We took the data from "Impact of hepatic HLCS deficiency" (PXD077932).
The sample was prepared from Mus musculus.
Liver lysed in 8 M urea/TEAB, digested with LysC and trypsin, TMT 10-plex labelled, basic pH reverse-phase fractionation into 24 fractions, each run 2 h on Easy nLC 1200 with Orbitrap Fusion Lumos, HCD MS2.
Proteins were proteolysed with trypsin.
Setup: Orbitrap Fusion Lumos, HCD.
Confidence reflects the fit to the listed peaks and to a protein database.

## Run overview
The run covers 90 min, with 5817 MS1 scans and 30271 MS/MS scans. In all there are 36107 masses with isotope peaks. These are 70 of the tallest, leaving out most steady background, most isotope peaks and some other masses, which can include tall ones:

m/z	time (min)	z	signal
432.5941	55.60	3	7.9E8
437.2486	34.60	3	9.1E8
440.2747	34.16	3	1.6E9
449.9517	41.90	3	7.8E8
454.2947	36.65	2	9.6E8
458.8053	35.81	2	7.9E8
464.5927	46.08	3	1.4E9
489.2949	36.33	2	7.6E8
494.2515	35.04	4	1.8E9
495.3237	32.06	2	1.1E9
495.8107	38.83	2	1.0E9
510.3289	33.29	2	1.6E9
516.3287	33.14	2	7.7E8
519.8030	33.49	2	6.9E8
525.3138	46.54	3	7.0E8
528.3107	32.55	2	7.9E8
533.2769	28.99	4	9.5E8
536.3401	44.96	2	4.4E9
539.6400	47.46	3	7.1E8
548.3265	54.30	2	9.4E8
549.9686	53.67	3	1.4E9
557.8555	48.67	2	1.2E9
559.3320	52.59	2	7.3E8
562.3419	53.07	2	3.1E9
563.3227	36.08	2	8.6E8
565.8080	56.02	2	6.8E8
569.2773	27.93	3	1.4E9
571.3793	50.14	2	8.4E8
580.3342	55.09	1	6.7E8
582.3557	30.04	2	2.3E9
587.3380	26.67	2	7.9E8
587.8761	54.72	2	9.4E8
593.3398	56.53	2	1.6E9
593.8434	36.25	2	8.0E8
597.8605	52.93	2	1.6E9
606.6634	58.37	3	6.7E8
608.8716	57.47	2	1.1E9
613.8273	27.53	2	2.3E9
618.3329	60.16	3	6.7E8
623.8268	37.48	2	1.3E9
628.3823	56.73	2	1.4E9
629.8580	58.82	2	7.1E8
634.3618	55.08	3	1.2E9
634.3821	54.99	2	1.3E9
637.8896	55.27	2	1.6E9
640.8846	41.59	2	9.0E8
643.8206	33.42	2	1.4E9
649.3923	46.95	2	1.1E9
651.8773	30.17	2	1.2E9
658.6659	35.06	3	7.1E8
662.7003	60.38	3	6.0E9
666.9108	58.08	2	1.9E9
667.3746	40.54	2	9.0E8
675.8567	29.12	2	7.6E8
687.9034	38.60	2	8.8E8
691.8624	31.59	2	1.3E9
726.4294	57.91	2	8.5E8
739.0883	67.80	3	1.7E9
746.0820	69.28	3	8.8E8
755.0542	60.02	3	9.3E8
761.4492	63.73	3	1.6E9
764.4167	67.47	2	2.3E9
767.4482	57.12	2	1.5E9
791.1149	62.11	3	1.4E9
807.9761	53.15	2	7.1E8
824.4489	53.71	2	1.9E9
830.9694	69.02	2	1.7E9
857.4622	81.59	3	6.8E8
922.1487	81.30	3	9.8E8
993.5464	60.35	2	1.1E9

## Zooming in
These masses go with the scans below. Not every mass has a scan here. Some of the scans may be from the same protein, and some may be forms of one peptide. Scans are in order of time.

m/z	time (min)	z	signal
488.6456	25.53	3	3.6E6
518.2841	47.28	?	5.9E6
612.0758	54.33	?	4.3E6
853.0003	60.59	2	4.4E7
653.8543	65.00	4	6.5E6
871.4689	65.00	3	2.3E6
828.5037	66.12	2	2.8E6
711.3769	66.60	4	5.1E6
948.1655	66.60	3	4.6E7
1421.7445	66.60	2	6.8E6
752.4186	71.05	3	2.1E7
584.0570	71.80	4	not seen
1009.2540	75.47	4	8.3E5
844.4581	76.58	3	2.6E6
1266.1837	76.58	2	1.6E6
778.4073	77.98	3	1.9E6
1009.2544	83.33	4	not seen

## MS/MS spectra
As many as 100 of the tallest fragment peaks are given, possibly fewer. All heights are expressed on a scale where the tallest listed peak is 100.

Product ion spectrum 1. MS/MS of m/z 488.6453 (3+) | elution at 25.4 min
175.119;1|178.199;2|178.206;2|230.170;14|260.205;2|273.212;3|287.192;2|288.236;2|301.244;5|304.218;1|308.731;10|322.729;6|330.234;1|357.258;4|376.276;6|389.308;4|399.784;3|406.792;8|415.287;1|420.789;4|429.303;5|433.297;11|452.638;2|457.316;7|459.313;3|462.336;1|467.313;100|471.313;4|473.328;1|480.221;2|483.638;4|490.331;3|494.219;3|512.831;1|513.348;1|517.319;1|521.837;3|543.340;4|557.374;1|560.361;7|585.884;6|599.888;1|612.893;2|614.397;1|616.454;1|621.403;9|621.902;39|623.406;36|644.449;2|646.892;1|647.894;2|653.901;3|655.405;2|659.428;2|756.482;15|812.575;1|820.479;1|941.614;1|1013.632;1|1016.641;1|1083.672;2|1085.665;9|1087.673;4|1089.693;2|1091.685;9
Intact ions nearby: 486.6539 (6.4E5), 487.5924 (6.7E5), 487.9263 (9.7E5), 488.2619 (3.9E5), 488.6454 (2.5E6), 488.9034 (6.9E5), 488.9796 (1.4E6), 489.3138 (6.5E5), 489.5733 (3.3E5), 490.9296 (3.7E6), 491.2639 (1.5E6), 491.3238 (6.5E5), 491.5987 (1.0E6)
Suggested sequence: (+229.16)-GK(+229.16)PVTM(+15.99)K(+229.16) (90%)
Source protein: Cytochrome P450 3A11 (Cyp3a11, Q64459) (or a close relative)
Ion assignments: 230.170 intact tag; 287.192 b1; 322.729 b2++; 376.276 y1; 420.789 b4++; 459.313 y2-CH4SO; 467.313 precursor-CH4SO+++; 471.313 b5++; 560.361 y3-CH4SO; 616.454 a2; 644.449 b2; 659.428 y4-CH4SO; 756.482 y5-CH4SO; 820.479 y5; 941.614 b5

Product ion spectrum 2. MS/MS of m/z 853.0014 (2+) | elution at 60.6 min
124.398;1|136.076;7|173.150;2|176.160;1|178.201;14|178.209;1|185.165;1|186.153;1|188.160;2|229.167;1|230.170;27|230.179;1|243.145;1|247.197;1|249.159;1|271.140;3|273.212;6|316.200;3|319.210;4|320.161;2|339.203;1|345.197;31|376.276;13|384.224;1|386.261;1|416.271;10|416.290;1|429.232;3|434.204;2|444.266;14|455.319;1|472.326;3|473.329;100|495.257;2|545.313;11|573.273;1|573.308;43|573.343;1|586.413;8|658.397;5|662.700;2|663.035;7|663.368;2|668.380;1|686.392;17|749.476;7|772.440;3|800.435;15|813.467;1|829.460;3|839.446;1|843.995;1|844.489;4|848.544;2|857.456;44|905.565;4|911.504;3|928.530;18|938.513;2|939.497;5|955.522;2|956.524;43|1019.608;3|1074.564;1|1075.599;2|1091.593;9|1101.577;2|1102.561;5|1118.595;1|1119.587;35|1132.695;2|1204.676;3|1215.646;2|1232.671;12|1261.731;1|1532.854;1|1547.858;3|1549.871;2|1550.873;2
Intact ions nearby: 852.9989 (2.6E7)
Suggested sequence: (+229.16)-DVELNGVYIPK(+229.16) (99%)
Source protein: Cytochrome P450 3A11 (Cyp3a11, Q64459) (or a close relative)
Ion assignments: 136.076 immonium Y; 230.170 intact tag; 271.140 internal NGV; 320.161 internal GVY; 345.197 b1; 376.276 y1; 384.224 internal LNGV; 416.271 a2; 434.204 internal NGVY; 444.266 b2; 455.319 y2-H2O; 473.329 y2; 545.313 a3; 573.308 b3; 586.413 y3; 658.397 a4; 668.380 b4-H2O; 686.392 b4; 749.476 y4; 772.440 a5; 800.435 b5; 829.460 a6; 839.446 b6-H2O; 843.995 precursor-H2O++; 844.489 precursor-NH3++; 848.544 y5; 857.456 b6; 905.565 y6; 928.530 a7; 938.513 b7-H2O; 939.497 b7-NH3; 956.524 b7; 1019.608 y7; 1091.593 a8; 1101.577 b8-H2O; 1102.561 b8-NH3; 1119.587 b8; 1132.695 y8; 1204.676 a9; 1215.646 b9-NH3; 1232.671 b9; 1261.731 y9

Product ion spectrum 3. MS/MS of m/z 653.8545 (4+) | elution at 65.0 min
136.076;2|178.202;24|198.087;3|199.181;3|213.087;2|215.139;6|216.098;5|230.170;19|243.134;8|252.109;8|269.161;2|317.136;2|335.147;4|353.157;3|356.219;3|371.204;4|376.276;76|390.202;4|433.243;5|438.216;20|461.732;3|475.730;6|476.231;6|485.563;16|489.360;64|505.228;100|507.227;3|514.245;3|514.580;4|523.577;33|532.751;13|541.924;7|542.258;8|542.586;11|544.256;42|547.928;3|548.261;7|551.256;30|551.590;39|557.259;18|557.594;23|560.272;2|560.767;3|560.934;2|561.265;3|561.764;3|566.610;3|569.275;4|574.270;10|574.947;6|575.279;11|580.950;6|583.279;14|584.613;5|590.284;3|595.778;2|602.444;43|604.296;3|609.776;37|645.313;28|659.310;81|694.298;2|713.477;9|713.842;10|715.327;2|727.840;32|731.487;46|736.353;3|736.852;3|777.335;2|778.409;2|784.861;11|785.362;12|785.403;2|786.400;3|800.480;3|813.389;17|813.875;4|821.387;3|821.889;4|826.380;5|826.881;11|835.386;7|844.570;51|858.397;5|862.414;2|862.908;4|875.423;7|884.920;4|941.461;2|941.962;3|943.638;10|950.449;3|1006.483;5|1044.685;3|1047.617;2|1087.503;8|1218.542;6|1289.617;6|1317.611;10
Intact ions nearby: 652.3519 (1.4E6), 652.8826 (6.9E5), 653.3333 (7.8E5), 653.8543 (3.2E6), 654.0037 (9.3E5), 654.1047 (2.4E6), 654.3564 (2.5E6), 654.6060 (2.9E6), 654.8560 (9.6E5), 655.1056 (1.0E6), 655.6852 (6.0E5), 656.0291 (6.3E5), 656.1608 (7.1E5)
Suggested sequence: (+229.16)-C(+57.02)DVRDPDMVHNTVLELIK(+229.16) (99%)
Source protein: 2,4-dienoyl-CoA reductase [(3E)-enoyl-CoA-producing], mitochondrial (Decr1, Q9CQ62)
Ion assignments: 198.087 internal NT-H2O; 213.087 internal DP; 215.139 internal LE-CO; 216.098 internal NT; 230.170 intact tag; 243.134 internal LE; 252.109 internal HN; 335.147 internal HNT-H2O; 353.157 internal HNT; 356.219 internal LEL; 371.204 internal DVR; 376.276 y1; 390.202 b1; 438.216 b5++; 485.563 b10+++; 489.360 y2; 505.228 b2; 523.577 b11+++; 544.256 b7++; 557.259 b12+++; 557.594 b12+++ M+1; 590.284 b13+++; 602.444 y3; 604.296 b3; 609.776 b8++; 659.310 b9++; 694.298 internal PDMVHN; 713.477 y4-H2O; 727.840 b10++; 731.487 y4; 784.861 b11++; 785.362 b11++ M+1; 826.380 b12-H2O++; 835.386 b12++; 844.570 y5; 858.397 b5-NH3; 875.423 b5; 884.920 b13++; 941.461 b14++; 941.962 b14++ M+1; 943.638 y6; 1044.685 y7; 1087.503 b7; 1218.542 b8; 1289.617 a9; 1317.611 b9

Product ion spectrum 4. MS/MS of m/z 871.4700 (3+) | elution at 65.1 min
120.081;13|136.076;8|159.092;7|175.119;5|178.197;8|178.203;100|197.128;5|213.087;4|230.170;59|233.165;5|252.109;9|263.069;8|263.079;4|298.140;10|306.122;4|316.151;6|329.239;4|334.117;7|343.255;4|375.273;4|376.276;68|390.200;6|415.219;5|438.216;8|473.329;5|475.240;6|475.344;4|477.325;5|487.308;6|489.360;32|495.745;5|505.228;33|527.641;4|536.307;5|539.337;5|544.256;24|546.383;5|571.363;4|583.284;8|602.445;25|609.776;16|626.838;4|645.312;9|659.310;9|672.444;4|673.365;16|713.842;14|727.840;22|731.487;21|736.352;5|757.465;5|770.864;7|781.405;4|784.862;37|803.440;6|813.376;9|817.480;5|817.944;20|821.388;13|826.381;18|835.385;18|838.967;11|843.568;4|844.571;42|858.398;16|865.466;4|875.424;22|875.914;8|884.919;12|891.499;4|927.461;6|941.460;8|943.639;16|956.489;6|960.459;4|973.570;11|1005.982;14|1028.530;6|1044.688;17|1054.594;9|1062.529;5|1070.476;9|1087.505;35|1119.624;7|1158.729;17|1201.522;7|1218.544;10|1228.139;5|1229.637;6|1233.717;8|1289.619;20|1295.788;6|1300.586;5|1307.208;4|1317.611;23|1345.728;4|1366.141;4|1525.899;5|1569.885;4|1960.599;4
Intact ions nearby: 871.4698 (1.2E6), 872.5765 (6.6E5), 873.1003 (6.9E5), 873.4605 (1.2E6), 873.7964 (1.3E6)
Same neutral mass as scan 3, in a different charge state and at about the same time. The peaks in common include scan 3's b14++, y1, y2, y3, y4, y5, y6 and y7.
Suggested sequence: (+229.16)-C(+57.02)DVRDPDMVHNTVLELIK(+229.16) (99%)
Source protein: 2,4-dienoyl-CoA reductase [(3E)-enoyl-CoA-producing], mitochondrial (Decr1, Q9CQ62)
Ion assignments: 213.087 internal DP; 230.170 intact tag; 252.109 internal HN; 376.276 y1; 390.200 b1; 438.216 b5++; 489.360 y2; 505.228 b2; 544.256 b7++; 602.445 y3; 609.776 b8++; 659.310 b9++; 727.840 b10++; 731.487 y4; 784.862 b11++; 826.381 b12-H2O++; 835.385 b12++; 844.571 y5; 858.398 b5-NH3; 865.466 precursor-H2O+++; 875.424 b5; 875.914 b13-H2O++; 884.919 b13++; 941.460 b14++; 943.639 y6; 1005.982 b15++; 1044.688 y7; 1054.594 y16++; 1062.529 b16++; 1070.476 b7-NH3; 1087.505 b7; 1158.729 y8; 1201.522 b8-NH3; 1218.544 b8; 1289.619 a9; 1295.788 y9; 1300.586 b9-NH3; 1317.611 b9; 1525.899 y11

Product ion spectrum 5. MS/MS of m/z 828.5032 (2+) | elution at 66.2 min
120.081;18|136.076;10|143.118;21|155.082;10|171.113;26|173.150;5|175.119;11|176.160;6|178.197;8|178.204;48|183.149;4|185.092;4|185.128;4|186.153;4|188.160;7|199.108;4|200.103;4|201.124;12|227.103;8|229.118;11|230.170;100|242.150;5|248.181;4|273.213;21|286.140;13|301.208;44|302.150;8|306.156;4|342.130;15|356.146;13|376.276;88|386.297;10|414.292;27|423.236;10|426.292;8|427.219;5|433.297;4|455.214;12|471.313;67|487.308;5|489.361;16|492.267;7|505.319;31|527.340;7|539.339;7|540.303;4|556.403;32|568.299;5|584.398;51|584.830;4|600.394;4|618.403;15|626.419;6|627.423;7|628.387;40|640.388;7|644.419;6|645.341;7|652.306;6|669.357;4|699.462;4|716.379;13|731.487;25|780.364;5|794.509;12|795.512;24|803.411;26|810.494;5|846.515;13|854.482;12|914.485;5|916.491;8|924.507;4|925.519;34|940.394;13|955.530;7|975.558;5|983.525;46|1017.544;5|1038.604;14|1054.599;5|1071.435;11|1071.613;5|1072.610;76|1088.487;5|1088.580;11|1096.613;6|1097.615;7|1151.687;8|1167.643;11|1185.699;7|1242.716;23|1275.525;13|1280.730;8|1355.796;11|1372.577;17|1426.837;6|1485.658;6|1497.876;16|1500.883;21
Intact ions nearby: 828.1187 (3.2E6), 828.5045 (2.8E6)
Suggested sequence: (+229.16)-AIGLPEDLIQ(+0.98)K(+229.16) (99%)
Source protein: Fatty acid-binding protein, liver (Fabp1, P12710)
Ion assignments: 230.170 intact tag; 273.213 a1; 301.208 b1; 342.130 internal PED; 376.276 y1; 386.297 a2; 414.292 b2; 455.214 internal LPED; 471.313 b3; 487.308 y2-H2O; 505.319 y2; 556.403 a4; 568.299 internal PEDLI; 584.398 b4; 600.394 y3-H2O; 618.403 y3; 731.487 y4; 810.494 b6; 846.515 y5; 925.519 b7; 975.558 y6; 1038.604 b8; 1054.599 y7-H2O; 1072.610 y7; 1151.687 b9; 1185.699 y8; 1242.716 y9; 1280.730 b10; 1355.796 y10

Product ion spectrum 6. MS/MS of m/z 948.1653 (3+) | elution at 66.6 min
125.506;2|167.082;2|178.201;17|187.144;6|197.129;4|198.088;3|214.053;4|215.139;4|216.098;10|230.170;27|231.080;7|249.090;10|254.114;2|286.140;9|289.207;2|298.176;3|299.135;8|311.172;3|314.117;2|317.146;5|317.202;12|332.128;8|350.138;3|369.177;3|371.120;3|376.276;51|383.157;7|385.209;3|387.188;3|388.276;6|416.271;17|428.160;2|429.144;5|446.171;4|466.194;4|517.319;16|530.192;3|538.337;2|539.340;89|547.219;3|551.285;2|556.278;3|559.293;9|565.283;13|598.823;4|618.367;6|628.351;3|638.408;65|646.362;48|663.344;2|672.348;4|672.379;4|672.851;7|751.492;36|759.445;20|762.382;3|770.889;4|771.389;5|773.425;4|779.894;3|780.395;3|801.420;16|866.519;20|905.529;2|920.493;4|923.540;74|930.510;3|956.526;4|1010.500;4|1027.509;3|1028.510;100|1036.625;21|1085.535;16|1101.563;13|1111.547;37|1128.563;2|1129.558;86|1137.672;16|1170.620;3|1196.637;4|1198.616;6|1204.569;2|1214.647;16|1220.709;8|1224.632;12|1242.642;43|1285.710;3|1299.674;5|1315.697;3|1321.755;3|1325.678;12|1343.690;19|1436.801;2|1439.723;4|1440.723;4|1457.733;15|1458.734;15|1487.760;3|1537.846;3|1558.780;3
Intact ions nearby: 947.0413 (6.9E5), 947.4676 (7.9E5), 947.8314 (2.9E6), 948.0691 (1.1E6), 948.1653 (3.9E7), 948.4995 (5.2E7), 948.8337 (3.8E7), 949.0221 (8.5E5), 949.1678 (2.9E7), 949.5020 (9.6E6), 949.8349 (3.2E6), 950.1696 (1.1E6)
Suggested sequence: (+229.16)-SVTELN(-17.03)GDTITNTM(+15.99)TLGDIVYK(+229.16) (55%)
Source protein: Fatty acid-binding protein, liver (Fabp1, P12710), if the peptide is right
Ion assignments: 187.144 internal TI-CO; 197.129 internal TI-H2O; 198.088 internal TN-H2O; 215.139 internal TI; 216.098 internal TN; 230.170 intact tag; 231.080 internal TM(+15.99)-H2O; 249.090 internal TM(+15.99); 286.140 internal LGD; 289.207 a1; 299.135 internal TNT-H2O; 317.146 internal TNT; 317.202 b1; 332.128 internal TM(+15.99)T-H2O; 350.138 internal TM(+15.99)T; 371.120 internal N(-17.03)GDT; 376.276 y1; 383.157 internal LN(-17.03)GD; 385.209 internal GDIV; 387.188 internal GDTI; 388.276 a2; 416.271 b2; 517.319 b3; 539.340 y2; 618.367 a4; 628.351 b4-H2O; 638.408 y3; 646.362 b4; 751.492 y4; 759.445 b5; 866.519 y5; 905.529 y6-H2O; 923.540 y6; 1010.500 b8-H2O; 1028.510 b8; 1036.625 y7; 1101.563 a9; 1111.547 b9-H2O; 1129.558 b9; 1137.672 y8; 1214.647 a10; 1220.709 y9-CH4SO; 1224.632 b10-H2O; 1242.642 b10; 1315.697 a11; 1321.755 y10-CH4SO; 1325.678 b11-H2O; 1343.690 b11; 1439.723 b12-H2O; 1440.723 b12-H2O M+1; 1457.733 b12; 1458.734 b12 M+1; 1558.780 b13

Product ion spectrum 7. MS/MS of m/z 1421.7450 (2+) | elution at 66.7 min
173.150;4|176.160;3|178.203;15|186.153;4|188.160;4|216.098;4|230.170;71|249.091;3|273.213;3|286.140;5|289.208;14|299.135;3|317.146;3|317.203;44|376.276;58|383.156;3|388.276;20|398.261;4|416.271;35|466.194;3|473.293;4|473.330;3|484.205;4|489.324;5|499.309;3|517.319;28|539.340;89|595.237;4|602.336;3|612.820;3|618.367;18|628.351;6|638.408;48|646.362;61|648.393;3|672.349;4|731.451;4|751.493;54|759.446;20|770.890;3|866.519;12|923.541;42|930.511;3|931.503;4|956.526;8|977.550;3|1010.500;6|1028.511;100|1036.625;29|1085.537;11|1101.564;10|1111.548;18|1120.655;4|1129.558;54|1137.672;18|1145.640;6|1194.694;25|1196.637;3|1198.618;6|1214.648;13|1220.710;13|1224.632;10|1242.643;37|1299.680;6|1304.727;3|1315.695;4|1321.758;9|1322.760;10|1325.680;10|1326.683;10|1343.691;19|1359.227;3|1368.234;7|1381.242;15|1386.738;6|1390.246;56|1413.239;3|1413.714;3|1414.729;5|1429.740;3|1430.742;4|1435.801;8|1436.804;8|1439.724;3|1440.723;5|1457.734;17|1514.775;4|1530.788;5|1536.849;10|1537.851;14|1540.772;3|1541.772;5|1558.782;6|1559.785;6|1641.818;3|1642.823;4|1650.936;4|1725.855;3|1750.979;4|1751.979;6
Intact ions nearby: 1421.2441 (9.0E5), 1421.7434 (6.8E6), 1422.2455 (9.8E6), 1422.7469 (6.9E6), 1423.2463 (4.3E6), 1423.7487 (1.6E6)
Suggested sequence: (+229.16)-SVTELN(-17.03)GDTITNTM(+15.99)TLGDIVYK(+229.16) (55%)
Source protein: Fatty acid-binding protein, liver (Fabp1, P12710), if the peptide is right
Ion assignments: 216.098 internal TN; 230.170 intact tag; 249.091 internal TM(+15.99); 286.140 internal LGD; 289.208 a1; 299.135 internal TNT-H2O; 317.146 internal TNT; 317.203 b1; 376.276 y1; 383.156 internal LN(-17.03)GD; 388.276 a2; 398.261 b2-H2O; 416.271 b2; 489.324 a3; 499.309 b3-H2O; 517.319 b3; 539.340 y2; 618.367 a4; 628.351 b4-H2O; 638.408 y3; 646.362 b4; 731.451 a5; 751.493 y4; 759.446 b5; 866.519 y5; 923.541 y6; 1010.500 b8-H2O; 1028.511 b8; 1036.625 y7; 1101.564 a9; 1111.548 b9-H2O; 1120.655 y8-NH3; 1129.558 b9; 1137.672 y8; 1214.648 a10; 1220.710 y9-CH4SO; 1224.632 b10-H2O; 1242.643 b10; 1315.695 a11; 1321.758 y10-CH4SO; 1322.760 y10-CH4SO M+1; 1325.680 b11-H2O; 1326.683 b11-H2O M+1; 1343.691 b11; 1413.239 precursor-NH3++; 1429.740 a12; 1430.742 a12 M+1; 1435.801 y11-CH4SO; 1436.804 y11-CH4SO M+1; 1439.724 b12-H2O; 1440.723 b12-H2O M+1; 1457.734 b12; 1530.788 a13; 1536.849 y12-CH4SO; 1537.851 y12-CH4SO M+1; 1540.772 b13-H2O; 1541.772 b13-H2O M+1; 1558.782 b13; 1559.785 b13 M+1; 1641.818 b14-CH4SO; 1642.823 b14-CH4SO M+1; 1750.979 y14-CH4SO; 1751.979 y14-CH4SO M+1

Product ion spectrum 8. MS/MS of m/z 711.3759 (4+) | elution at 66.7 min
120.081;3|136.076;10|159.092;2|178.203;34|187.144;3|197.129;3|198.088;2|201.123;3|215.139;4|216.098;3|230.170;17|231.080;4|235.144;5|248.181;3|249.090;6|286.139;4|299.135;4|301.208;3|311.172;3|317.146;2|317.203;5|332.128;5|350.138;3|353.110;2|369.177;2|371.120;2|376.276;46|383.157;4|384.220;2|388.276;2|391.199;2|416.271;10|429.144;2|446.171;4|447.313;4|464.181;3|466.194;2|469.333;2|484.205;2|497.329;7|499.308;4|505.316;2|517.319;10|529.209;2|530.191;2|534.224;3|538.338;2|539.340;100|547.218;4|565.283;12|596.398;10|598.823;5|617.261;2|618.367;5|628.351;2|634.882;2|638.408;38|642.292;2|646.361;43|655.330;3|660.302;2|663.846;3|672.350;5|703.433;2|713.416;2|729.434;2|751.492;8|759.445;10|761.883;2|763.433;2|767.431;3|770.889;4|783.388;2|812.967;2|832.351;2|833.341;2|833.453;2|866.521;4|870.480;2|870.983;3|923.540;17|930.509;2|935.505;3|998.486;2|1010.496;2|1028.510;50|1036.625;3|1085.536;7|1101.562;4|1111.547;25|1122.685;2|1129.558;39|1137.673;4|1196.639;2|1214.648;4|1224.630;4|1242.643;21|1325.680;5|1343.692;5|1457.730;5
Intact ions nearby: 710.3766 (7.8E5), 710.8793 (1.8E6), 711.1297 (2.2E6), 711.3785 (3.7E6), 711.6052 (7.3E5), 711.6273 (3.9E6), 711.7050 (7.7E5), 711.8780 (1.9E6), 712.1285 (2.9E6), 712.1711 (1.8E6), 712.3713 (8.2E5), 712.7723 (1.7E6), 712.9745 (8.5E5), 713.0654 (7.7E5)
Suggested sequence: (+229.16)-SVTELN(-17.03)GDTITNTM(+15.99)TLGDIVYK(+229.16) (60%)
Source protein: Fatty acid-binding protein, liver (Fabp1, P12710), if the peptide is right
Ion assignments: 136.076 immonium Y; 187.144 internal TI-CO; 197.129 internal TI-H2O; 198.088 internal TN-H2O; 201.123 internal VT; 215.139 internal TI; 216.098 internal TN; 230.170 intact tag; 231.080 internal TM(+15.99)-H2O; 249.090 internal TM(+15.99); 286.139 internal LGD; 299.135 internal TNT-H2O; 317.146 internal TNT; 317.203 b1; 332.128 internal TM(+15.99)T-H2O; 350.138 internal TM(+15.99)T; 371.120 internal N(-17.03)GDT; 376.276 y1; 383.157 internal LN(-17.03)GD; 388.276 a2; 416.271 b2; 464.181 internal TNTM(+15.99); 499.308 b3-H2O; 517.319 b3; 539.340 y2; 618.367 a4; 628.351 b4-H2O; 638.408 y3; 646.361 b4; 751.492 y4; 759.445 b5; 866.521 y5; 923.540 y6; 1010.496 b8-H2O; 1028.510 b8; 1036.625 y7; 1101.562 a9; 1111.547 b9-H2O; 1129.558 b9; 1137.673 y8; 1214.648 a10; 1224.630 b10-H2O; 1242.643 b10; 1325.680 b11-H2O; 1343.692 b11; 1457.730 b12

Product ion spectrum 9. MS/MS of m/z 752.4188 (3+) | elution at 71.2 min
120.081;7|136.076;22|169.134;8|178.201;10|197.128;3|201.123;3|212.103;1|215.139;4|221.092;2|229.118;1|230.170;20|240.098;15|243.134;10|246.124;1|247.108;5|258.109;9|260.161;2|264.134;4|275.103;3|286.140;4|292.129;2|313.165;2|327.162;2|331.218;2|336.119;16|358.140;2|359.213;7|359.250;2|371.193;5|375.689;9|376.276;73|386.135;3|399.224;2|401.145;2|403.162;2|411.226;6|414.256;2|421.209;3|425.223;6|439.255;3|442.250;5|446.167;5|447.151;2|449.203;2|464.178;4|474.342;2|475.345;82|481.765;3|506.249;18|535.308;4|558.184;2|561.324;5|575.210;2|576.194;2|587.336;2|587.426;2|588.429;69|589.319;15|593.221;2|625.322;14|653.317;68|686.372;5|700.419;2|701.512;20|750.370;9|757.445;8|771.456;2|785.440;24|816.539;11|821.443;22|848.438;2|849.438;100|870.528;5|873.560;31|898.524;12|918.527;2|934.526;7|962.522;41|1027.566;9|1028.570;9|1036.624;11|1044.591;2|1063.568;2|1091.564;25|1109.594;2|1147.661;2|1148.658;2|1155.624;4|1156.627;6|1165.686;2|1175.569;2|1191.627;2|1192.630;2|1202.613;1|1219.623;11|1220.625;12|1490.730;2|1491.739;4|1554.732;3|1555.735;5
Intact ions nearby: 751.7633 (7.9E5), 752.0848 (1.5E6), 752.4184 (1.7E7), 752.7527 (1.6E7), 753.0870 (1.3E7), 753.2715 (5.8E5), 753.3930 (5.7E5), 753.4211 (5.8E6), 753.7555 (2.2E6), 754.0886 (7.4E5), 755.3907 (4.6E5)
Suggested sequence: (+229.16)-EM(+15.99)FPVIEQYGDILVK(+229.16) (99%)
Source protein: Cytochrome P450 3A11 (Cyp3a11, Q64459) (or a close relative)
Ion assignments: 120.081 immonium F; 136.076 immonium Y; 169.134 internal PV-CO; 197.128 internal PV; 201.123 internal DI-CO; 215.139 internal IE-CO; 221.092 internal YG; 229.118 internal DI; 230.170 intact tag; 240.098 internal EQ-H2O; 243.134 internal IE; 258.109 internal EQ; 264.134 internal QY-CO; 286.140 internal GDI; 292.129 internal QY; 331.218 a1; 336.119 internal YGD; 359.213 b1; 359.250 y1-NH3; 371.193 internal IEQ; 376.276 y1; 399.224 internal GDIL; 439.255 internal PVIE; 442.250 b2-CH4SO; 449.203 internal YGDI; 464.178 internal QYGD; 475.345 y2; 506.249 b2; 588.429 y3; 589.319 b3-CH4SO; 625.322 a3; 653.317 b3; 686.372 b4-CH4SO; 701.512 y4; 750.370 b4; 785.440 b5-CH4SO; 816.539 y5; 821.443 a5; 849.438 b5; 873.560 y6; 898.524 b6-CH4SO; 934.526 a6; 962.522 b6; 1027.566 b7-CH4SO; 1028.570 b7-CH4SO M+1; 1036.624 y7; 1063.568 a7; 1091.564 b7; 1147.661 y8-NH3; 1148.658 y8-NH3 M+1; 1155.624 b8-CH4SO; 1191.627 a8; 1192.630 a8 M+1; 1219.623 b8; 1220.625 b8 M+1; 1490.730 b11-CH4SO; 1554.732 b11

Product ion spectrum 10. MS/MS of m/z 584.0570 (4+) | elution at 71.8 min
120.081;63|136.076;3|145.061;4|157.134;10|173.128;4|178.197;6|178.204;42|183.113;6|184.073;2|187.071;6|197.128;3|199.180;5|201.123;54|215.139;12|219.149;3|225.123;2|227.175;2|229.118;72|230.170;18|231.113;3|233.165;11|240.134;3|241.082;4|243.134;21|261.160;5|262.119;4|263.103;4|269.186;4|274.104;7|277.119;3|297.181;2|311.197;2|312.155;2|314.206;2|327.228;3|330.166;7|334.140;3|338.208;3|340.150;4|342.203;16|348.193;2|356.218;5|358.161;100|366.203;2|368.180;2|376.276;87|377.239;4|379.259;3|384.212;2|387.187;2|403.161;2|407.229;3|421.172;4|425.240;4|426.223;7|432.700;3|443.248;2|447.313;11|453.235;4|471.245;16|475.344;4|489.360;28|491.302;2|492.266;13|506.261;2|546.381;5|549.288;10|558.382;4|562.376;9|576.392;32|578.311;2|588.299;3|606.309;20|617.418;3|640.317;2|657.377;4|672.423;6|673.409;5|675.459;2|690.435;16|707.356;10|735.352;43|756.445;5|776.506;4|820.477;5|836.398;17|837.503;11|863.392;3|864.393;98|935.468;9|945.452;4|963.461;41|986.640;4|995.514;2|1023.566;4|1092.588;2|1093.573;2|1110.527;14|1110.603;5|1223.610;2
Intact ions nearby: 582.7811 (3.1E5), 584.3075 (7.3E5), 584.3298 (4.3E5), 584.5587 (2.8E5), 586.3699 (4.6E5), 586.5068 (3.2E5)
Suggested sequence: (+229.16)-FDGGEEVFLSGEFNSLK(+229.16) (99%)
Source protein: 2,4-dienoyl-CoA reductase [(3E)-enoyl-CoA-producing], mitochondrial (Decr1, Q9CQ62)
Ion assignments: 120.081 immonium F; 145.061 internal SG; 173.128 internal LS-CO; 183.113 internal LS-H2O; 187.071 internal GE; 201.123 internal LS; 229.118 internal EV; 230.170 intact tag; 233.165 internal FL-CO; 261.160 internal FL; 262.119 internal FN; 274.104 internal SGE; 277.119 internal EF; 334.140 internal GEF; 340.150 internal EEV-H2O; 348.193 internal FLS; 358.161 internal EEV; 376.276 y1; 377.239 b1; 387.187 internal LSGE; 421.172 internal SGEF; 489.360 y2; 492.266 b2; 549.288 b3; 558.382 y3-H2O; 576.392 y3; 578.311 a4; 588.299 b4-H2O; 606.309 b4; 672.423 y4-H2O; 673.409 y4-NH3; 690.435 y4; 707.356 a5; 735.352 b5; 820.477 y5-NH3; 836.398 a6; 837.503 y5; 864.393 b6; 935.468 a7; 945.452 b7-H2O; 963.461 b7; 1023.566 y7; 1092.588 y8-H2O; 1093.573 y8-NH3; 1110.527 b8; 1110.603 y8; 1223.610 b9

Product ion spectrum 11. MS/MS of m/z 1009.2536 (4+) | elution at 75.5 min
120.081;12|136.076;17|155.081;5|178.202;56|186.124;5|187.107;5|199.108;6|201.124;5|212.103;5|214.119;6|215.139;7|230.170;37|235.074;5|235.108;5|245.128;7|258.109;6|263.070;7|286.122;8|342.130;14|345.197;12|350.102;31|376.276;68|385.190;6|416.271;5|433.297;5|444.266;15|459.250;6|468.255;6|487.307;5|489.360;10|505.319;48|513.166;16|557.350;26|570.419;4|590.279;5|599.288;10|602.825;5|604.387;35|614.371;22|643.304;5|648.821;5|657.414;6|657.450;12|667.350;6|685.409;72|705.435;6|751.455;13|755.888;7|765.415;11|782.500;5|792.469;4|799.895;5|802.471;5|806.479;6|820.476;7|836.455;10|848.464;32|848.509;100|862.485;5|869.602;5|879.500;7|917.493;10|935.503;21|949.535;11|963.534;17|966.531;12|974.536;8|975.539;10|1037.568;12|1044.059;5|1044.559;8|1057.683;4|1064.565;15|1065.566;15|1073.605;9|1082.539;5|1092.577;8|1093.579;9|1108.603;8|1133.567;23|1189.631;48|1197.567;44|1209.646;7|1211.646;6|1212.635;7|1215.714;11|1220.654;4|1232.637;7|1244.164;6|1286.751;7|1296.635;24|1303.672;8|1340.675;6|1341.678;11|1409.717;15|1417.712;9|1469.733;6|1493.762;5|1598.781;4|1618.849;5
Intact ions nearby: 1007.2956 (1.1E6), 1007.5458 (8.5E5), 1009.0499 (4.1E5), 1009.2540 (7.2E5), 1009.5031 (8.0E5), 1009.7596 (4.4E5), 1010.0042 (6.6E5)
Suggested sequence: (+229.16)-DVLGAYSM(+15.99)DVITSTSFGVNVDSLNNPEDPFVEK(+229.16) (99%)
Source protein: Cytochrome P450 3A11 (Cyp3a11, Q64459)
Ion assignments: 120.081 immonium F; 136.076 immonium Y; 186.124 internal VN-CO; 201.124 internal SL; 212.103 internal NP; 214.119 internal VN; 215.139 internal IT; 230.170 intact tag; 235.074 internal SM(+15.99); 235.108 internal AY; 245.128 internal PF; 263.070 internal M(+15.99)D; 342.130 internal PED; 345.197 b1; 350.102 internal SM(+15.99)D; 376.276 y1; 416.271 a2; 444.266 b2; 487.307 y2-H2O; 505.319 y2; 513.166 internal YSM(+15.99)D; 557.350 b3; 604.387 y3; 614.371 b4; 657.414 a5; 685.409 b5; 751.455 y4; 820.476 a6; 848.464 b6; 848.509 y5; 917.493 b7-H2O; 935.503 b7; 963.534 y6; 1082.539 b8; 1092.577 y7; 1093.579 y7 M+1; 1133.567 b9-CH4SO; 1189.631 y8; 1197.567 b9; 1232.637 b10-CH4SO; 1296.635 b10; 1303.672 y9; 1409.717 b11; 1417.712 y10

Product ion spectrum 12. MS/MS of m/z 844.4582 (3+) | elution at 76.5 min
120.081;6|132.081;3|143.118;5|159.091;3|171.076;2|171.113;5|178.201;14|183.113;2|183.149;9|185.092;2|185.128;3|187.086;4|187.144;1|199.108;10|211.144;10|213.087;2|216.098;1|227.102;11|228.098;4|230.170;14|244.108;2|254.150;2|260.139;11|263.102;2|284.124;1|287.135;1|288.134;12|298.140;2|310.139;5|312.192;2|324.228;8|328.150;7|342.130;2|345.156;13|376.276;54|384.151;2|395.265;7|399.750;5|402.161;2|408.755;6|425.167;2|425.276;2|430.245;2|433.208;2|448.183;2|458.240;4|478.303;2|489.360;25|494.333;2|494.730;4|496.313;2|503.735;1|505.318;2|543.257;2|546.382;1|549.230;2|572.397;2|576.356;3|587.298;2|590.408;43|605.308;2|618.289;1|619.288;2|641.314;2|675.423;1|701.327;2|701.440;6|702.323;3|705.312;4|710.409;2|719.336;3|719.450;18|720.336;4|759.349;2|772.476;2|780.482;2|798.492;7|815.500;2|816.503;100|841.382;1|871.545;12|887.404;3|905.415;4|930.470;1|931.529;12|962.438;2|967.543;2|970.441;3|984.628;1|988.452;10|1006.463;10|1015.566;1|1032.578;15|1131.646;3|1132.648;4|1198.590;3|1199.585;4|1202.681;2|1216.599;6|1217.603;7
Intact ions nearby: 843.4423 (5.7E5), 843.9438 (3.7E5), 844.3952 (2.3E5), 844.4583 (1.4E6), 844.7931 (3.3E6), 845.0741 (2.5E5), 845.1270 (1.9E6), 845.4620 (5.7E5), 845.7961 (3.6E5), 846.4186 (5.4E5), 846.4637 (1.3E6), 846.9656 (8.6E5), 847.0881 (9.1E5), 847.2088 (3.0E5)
Suggested sequence: TWGLFDGQTPLLAVTDPETIK(+229.16) (99%)
Source protein: Cytochrome P450 3A11 (Cyp3a11, Q64459)
Ion assignments: 120.081 immonium F; 143.118 internal GL-CO; 159.091 immonium W; 171.113 internal GL; 183.149 internal PL-CO; 185.092 internal DP-CO; 185.128 internal LA; 199.108 internal TP; 211.144 internal PL; 213.087 internal DP; 227.102 internal PE; 230.170 intact tag; 244.108 internal WG; 260.139 a2; 263.102 internal FD; 287.135 internal GQT; 288.134 b2; 310.139 internal PET-H2O; 312.192 internal TPL; 324.228 internal PLL; 328.150 internal PET; 342.130 internal DPE; 345.156 b3; 376.276 y1; 395.265 internal PLLA; 399.750 y5-H2O++; 402.161 internal DGQT; 408.755 y5++; 425.276 internal TPLL; 430.245 a4; 433.208 internal GLFD; 448.183 internal FDGQ; 458.240 b4; 489.360 y2; 494.333 internal PLLAV; 572.397 y3-H2O; 587.298 b5-H2O; 590.408 y3; 605.308 b5; 701.440 y4-H2O; 702.323 b6-H2O; 719.450 y4; 720.336 b6; 759.349 b7-H2O; 798.492 y5-H2O; 816.503 y5; 887.404 b8-H2O; 905.415 b8; 931.529 y6; 988.452 b9-H2O; 1006.463 b9; 1032.578 y7; 1131.646 y8; 1132.648 y8 M+1; 1198.590 b11-H2O; 1199.585 b11-H2O M+1; 1202.681 y9; 1216.599 b11; 1217.603 b11 M+1

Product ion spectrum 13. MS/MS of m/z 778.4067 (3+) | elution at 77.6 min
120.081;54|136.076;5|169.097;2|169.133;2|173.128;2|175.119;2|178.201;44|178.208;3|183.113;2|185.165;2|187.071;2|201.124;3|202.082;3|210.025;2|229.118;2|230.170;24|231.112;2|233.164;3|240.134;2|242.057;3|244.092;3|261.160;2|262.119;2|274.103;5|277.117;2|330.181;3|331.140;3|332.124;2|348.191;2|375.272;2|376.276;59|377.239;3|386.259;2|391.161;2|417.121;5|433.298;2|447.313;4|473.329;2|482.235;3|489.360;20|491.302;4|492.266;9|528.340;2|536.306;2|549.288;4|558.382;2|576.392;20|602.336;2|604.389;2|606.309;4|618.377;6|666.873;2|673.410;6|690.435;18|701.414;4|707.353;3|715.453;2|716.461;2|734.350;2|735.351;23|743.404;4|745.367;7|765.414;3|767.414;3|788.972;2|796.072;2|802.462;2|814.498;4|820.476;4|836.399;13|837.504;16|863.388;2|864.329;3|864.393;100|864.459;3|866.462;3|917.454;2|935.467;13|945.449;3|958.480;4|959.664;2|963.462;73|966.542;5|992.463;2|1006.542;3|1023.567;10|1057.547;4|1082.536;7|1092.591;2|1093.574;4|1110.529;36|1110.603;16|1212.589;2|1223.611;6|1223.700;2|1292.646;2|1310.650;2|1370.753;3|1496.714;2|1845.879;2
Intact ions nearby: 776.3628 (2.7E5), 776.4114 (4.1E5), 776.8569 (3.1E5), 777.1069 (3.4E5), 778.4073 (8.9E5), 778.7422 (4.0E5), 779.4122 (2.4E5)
The same neutral mass as scan 10, at another charge, but 6 min later. Recurring here: that scan's b9, y1, y2, y3, y4, y5, y7 and y8.
Suggested sequence: (+229.16)-FDGGEEVFLSGEFNSLK(+229.16) (99%)
Source protein: 2,4-dienoyl-CoA reductase [(3E)-enoyl-CoA-producing], mitochondrial (Decr1, Q9CQ62)
Ion assignments: 120.081 immonium F; 173.128 internal LS-CO; 183.113 internal LS-H2O; 187.071 internal GE; 201.124 internal LS; 202.082 internal NS; 229.118 internal EV; 230.170 intact tag; 233.164 internal FL-CO; 244.092 internal GGE; 261.160 internal FL; 262.119 internal FN; 274.103 internal SGE; 277.117 internal EF; 330.181 internal FLS-H2O; 348.191 internal FLS; 376.276 y1; 377.239 b1; 391.161 internal EFN; 489.360 y2; 492.266 b2; 549.288 b3; 558.382 y3-H2O; 576.392 y3; 606.309 b4; 673.410 y4-NH3; 690.435 y4; 707.353 a5; 735.351 b5; 820.476 y5-NH3; 836.399 a6; 837.504 y5; 864.393 b6; 864.459 y13++; 935.467 a7; 945.449 b7-H2O; 963.462 b7; 966.542 y6; 1006.542 y7-NH3; 1023.567 y7; 1082.536 a8; 1092.591 y8-H2O; 1093.574 y8-NH3; 1110.529 b8; 1110.603 y8; 1223.611 b9; 1292.646 b10-H2O; 1310.650 b10; 1370.753 y10; 1496.714 b12

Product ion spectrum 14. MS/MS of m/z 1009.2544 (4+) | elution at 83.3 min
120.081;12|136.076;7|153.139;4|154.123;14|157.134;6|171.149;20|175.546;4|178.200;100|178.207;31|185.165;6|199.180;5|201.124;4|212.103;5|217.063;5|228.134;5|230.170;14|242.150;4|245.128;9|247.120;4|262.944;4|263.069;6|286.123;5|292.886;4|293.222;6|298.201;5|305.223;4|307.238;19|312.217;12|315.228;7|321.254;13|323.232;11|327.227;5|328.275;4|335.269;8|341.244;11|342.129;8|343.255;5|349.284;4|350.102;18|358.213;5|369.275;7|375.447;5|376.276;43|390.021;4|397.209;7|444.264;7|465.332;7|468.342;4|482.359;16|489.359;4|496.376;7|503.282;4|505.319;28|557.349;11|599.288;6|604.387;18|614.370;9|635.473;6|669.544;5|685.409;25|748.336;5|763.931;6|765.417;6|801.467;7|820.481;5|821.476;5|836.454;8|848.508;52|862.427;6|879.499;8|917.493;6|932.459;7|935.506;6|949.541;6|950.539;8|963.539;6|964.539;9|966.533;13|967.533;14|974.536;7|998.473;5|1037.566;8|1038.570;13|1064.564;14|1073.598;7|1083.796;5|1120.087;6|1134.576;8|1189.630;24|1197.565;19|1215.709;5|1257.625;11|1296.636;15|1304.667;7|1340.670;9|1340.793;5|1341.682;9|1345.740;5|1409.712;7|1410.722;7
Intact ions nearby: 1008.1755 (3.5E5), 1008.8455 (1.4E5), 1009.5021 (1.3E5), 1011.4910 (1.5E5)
Same precursor as scan 11, but 8 min later. The peaks in common include scan 11's b10, b11, y1, y2, y3, y5, y6 and y8.
Suggested sequence: (+229.16)-DVLGAYSM(+15.99)DVITSTSFGVNVDSLNNPEDPFVEK(+229.16) (90%)
Source protein: Cytochrome P450 3A11 (Cyp3a11, Q64459)
Ion assignments: 120.081 immonium F; 136.076 immonium Y; 230.170 intact tag; 242.150 internal LGA; 342.129 internal PED; 350.102 internal SM(+15.99)D; 376.276 y1; 444.264 b2; 505.319 y2; 557.349 b3; 604.387 y3; 614.370 b4; 685.409 b5; 848.508 y5; 917.493 b7-H2O; 935.506 b7; 963.539 y6; 1189.630 y8; 1197.565 b9; 1296.636 b10; 1409.712 b11; 1410.722 y24-NH3++

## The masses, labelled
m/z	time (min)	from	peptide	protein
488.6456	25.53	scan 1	(+229.16)-GK(+229.16)PVTM(+15.99)K(+229.16)	Cyp3a11 (or a close relative)
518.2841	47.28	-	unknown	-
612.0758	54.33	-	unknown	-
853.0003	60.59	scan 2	(+229.16)-DVELNGVYIPK(+229.16)	Cyp3a11 (or a close relative)
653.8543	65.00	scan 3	(+229.16)-C(+57.02)DVRDPDMVHNTVLELIK(+229.16)	Decr1
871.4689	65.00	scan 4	(+229.16)-C(+57.02)DVRDPDMVHNTVLELIK(+229.16)	Decr1
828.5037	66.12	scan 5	(+229.16)-AIGLPEDLIQ(+0.98)K(+229.16)	Fabp1
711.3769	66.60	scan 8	(+229.16)-SVTELN(-17.03)GDTITNTM(+15.99)TLGDIVYK(+229.16) (uncertain)	Fabp1, if the peptide is right
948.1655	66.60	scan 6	(+229.16)-SVTELN(-17.03)GDTITNTM(+15.99)TLGDIVYK(+229.16) (uncertain)	Fabp1, if the peptide is right
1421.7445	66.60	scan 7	(+229.16)-SVTELN(-17.03)GDTITNTM(+15.99)TLGDIVYK(+229.16) (uncertain)	Fabp1, if the peptide is right
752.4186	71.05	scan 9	(+229.16)-EM(+15.99)FPVIEQYGDILVK(+229.16)	Cyp3a11 (or a close relative)
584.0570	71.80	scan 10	(+229.16)-FDGGEEVFLSGEFNSLK(+229.16)	Decr1
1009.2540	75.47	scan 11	(+229.16)-DVLGAYSM(+15.99)DVITSTSFGVNVDSLNNPEDPFVEK(+229.16)	Cyp3a11
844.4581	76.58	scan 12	TWGLFDGQTPLLAVTDPETIK(+229.16)	Cyp3a11
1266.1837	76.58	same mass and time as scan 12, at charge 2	TWGLFDGQTPLLAVTDPETIK(+229.16)	Cyp3a11
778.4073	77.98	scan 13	(+229.16)-FDGGEEVFLSGEFNSLK(+229.16)	Decr1
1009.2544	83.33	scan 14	(+229.16)-DVLGAYSM(+15.99)DVITSTSFGVNVDSLNNPEDPFVEK(+229.16)	Cyp3a11

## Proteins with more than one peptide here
- Scans 1, 2, 9, 11, 12 and 14: 5 peptides of Cytochrome P450 3A11 (Cyp3a11, Q64459). These scans cover residues 71-91, 144-158, 167-206 and 381-391 of its 504 residues. 3 of the peptides could also come from a close relative.
- Scans 3, 4, 10 and 13: 2 peptides of 2,4-dienoyl-CoA reductase [(3E)-enoyl-CoA-producing], mitochondrial (Decr1, Q9CQ62). These scans cover residues 116-133 and 299-315 of its 335 residues.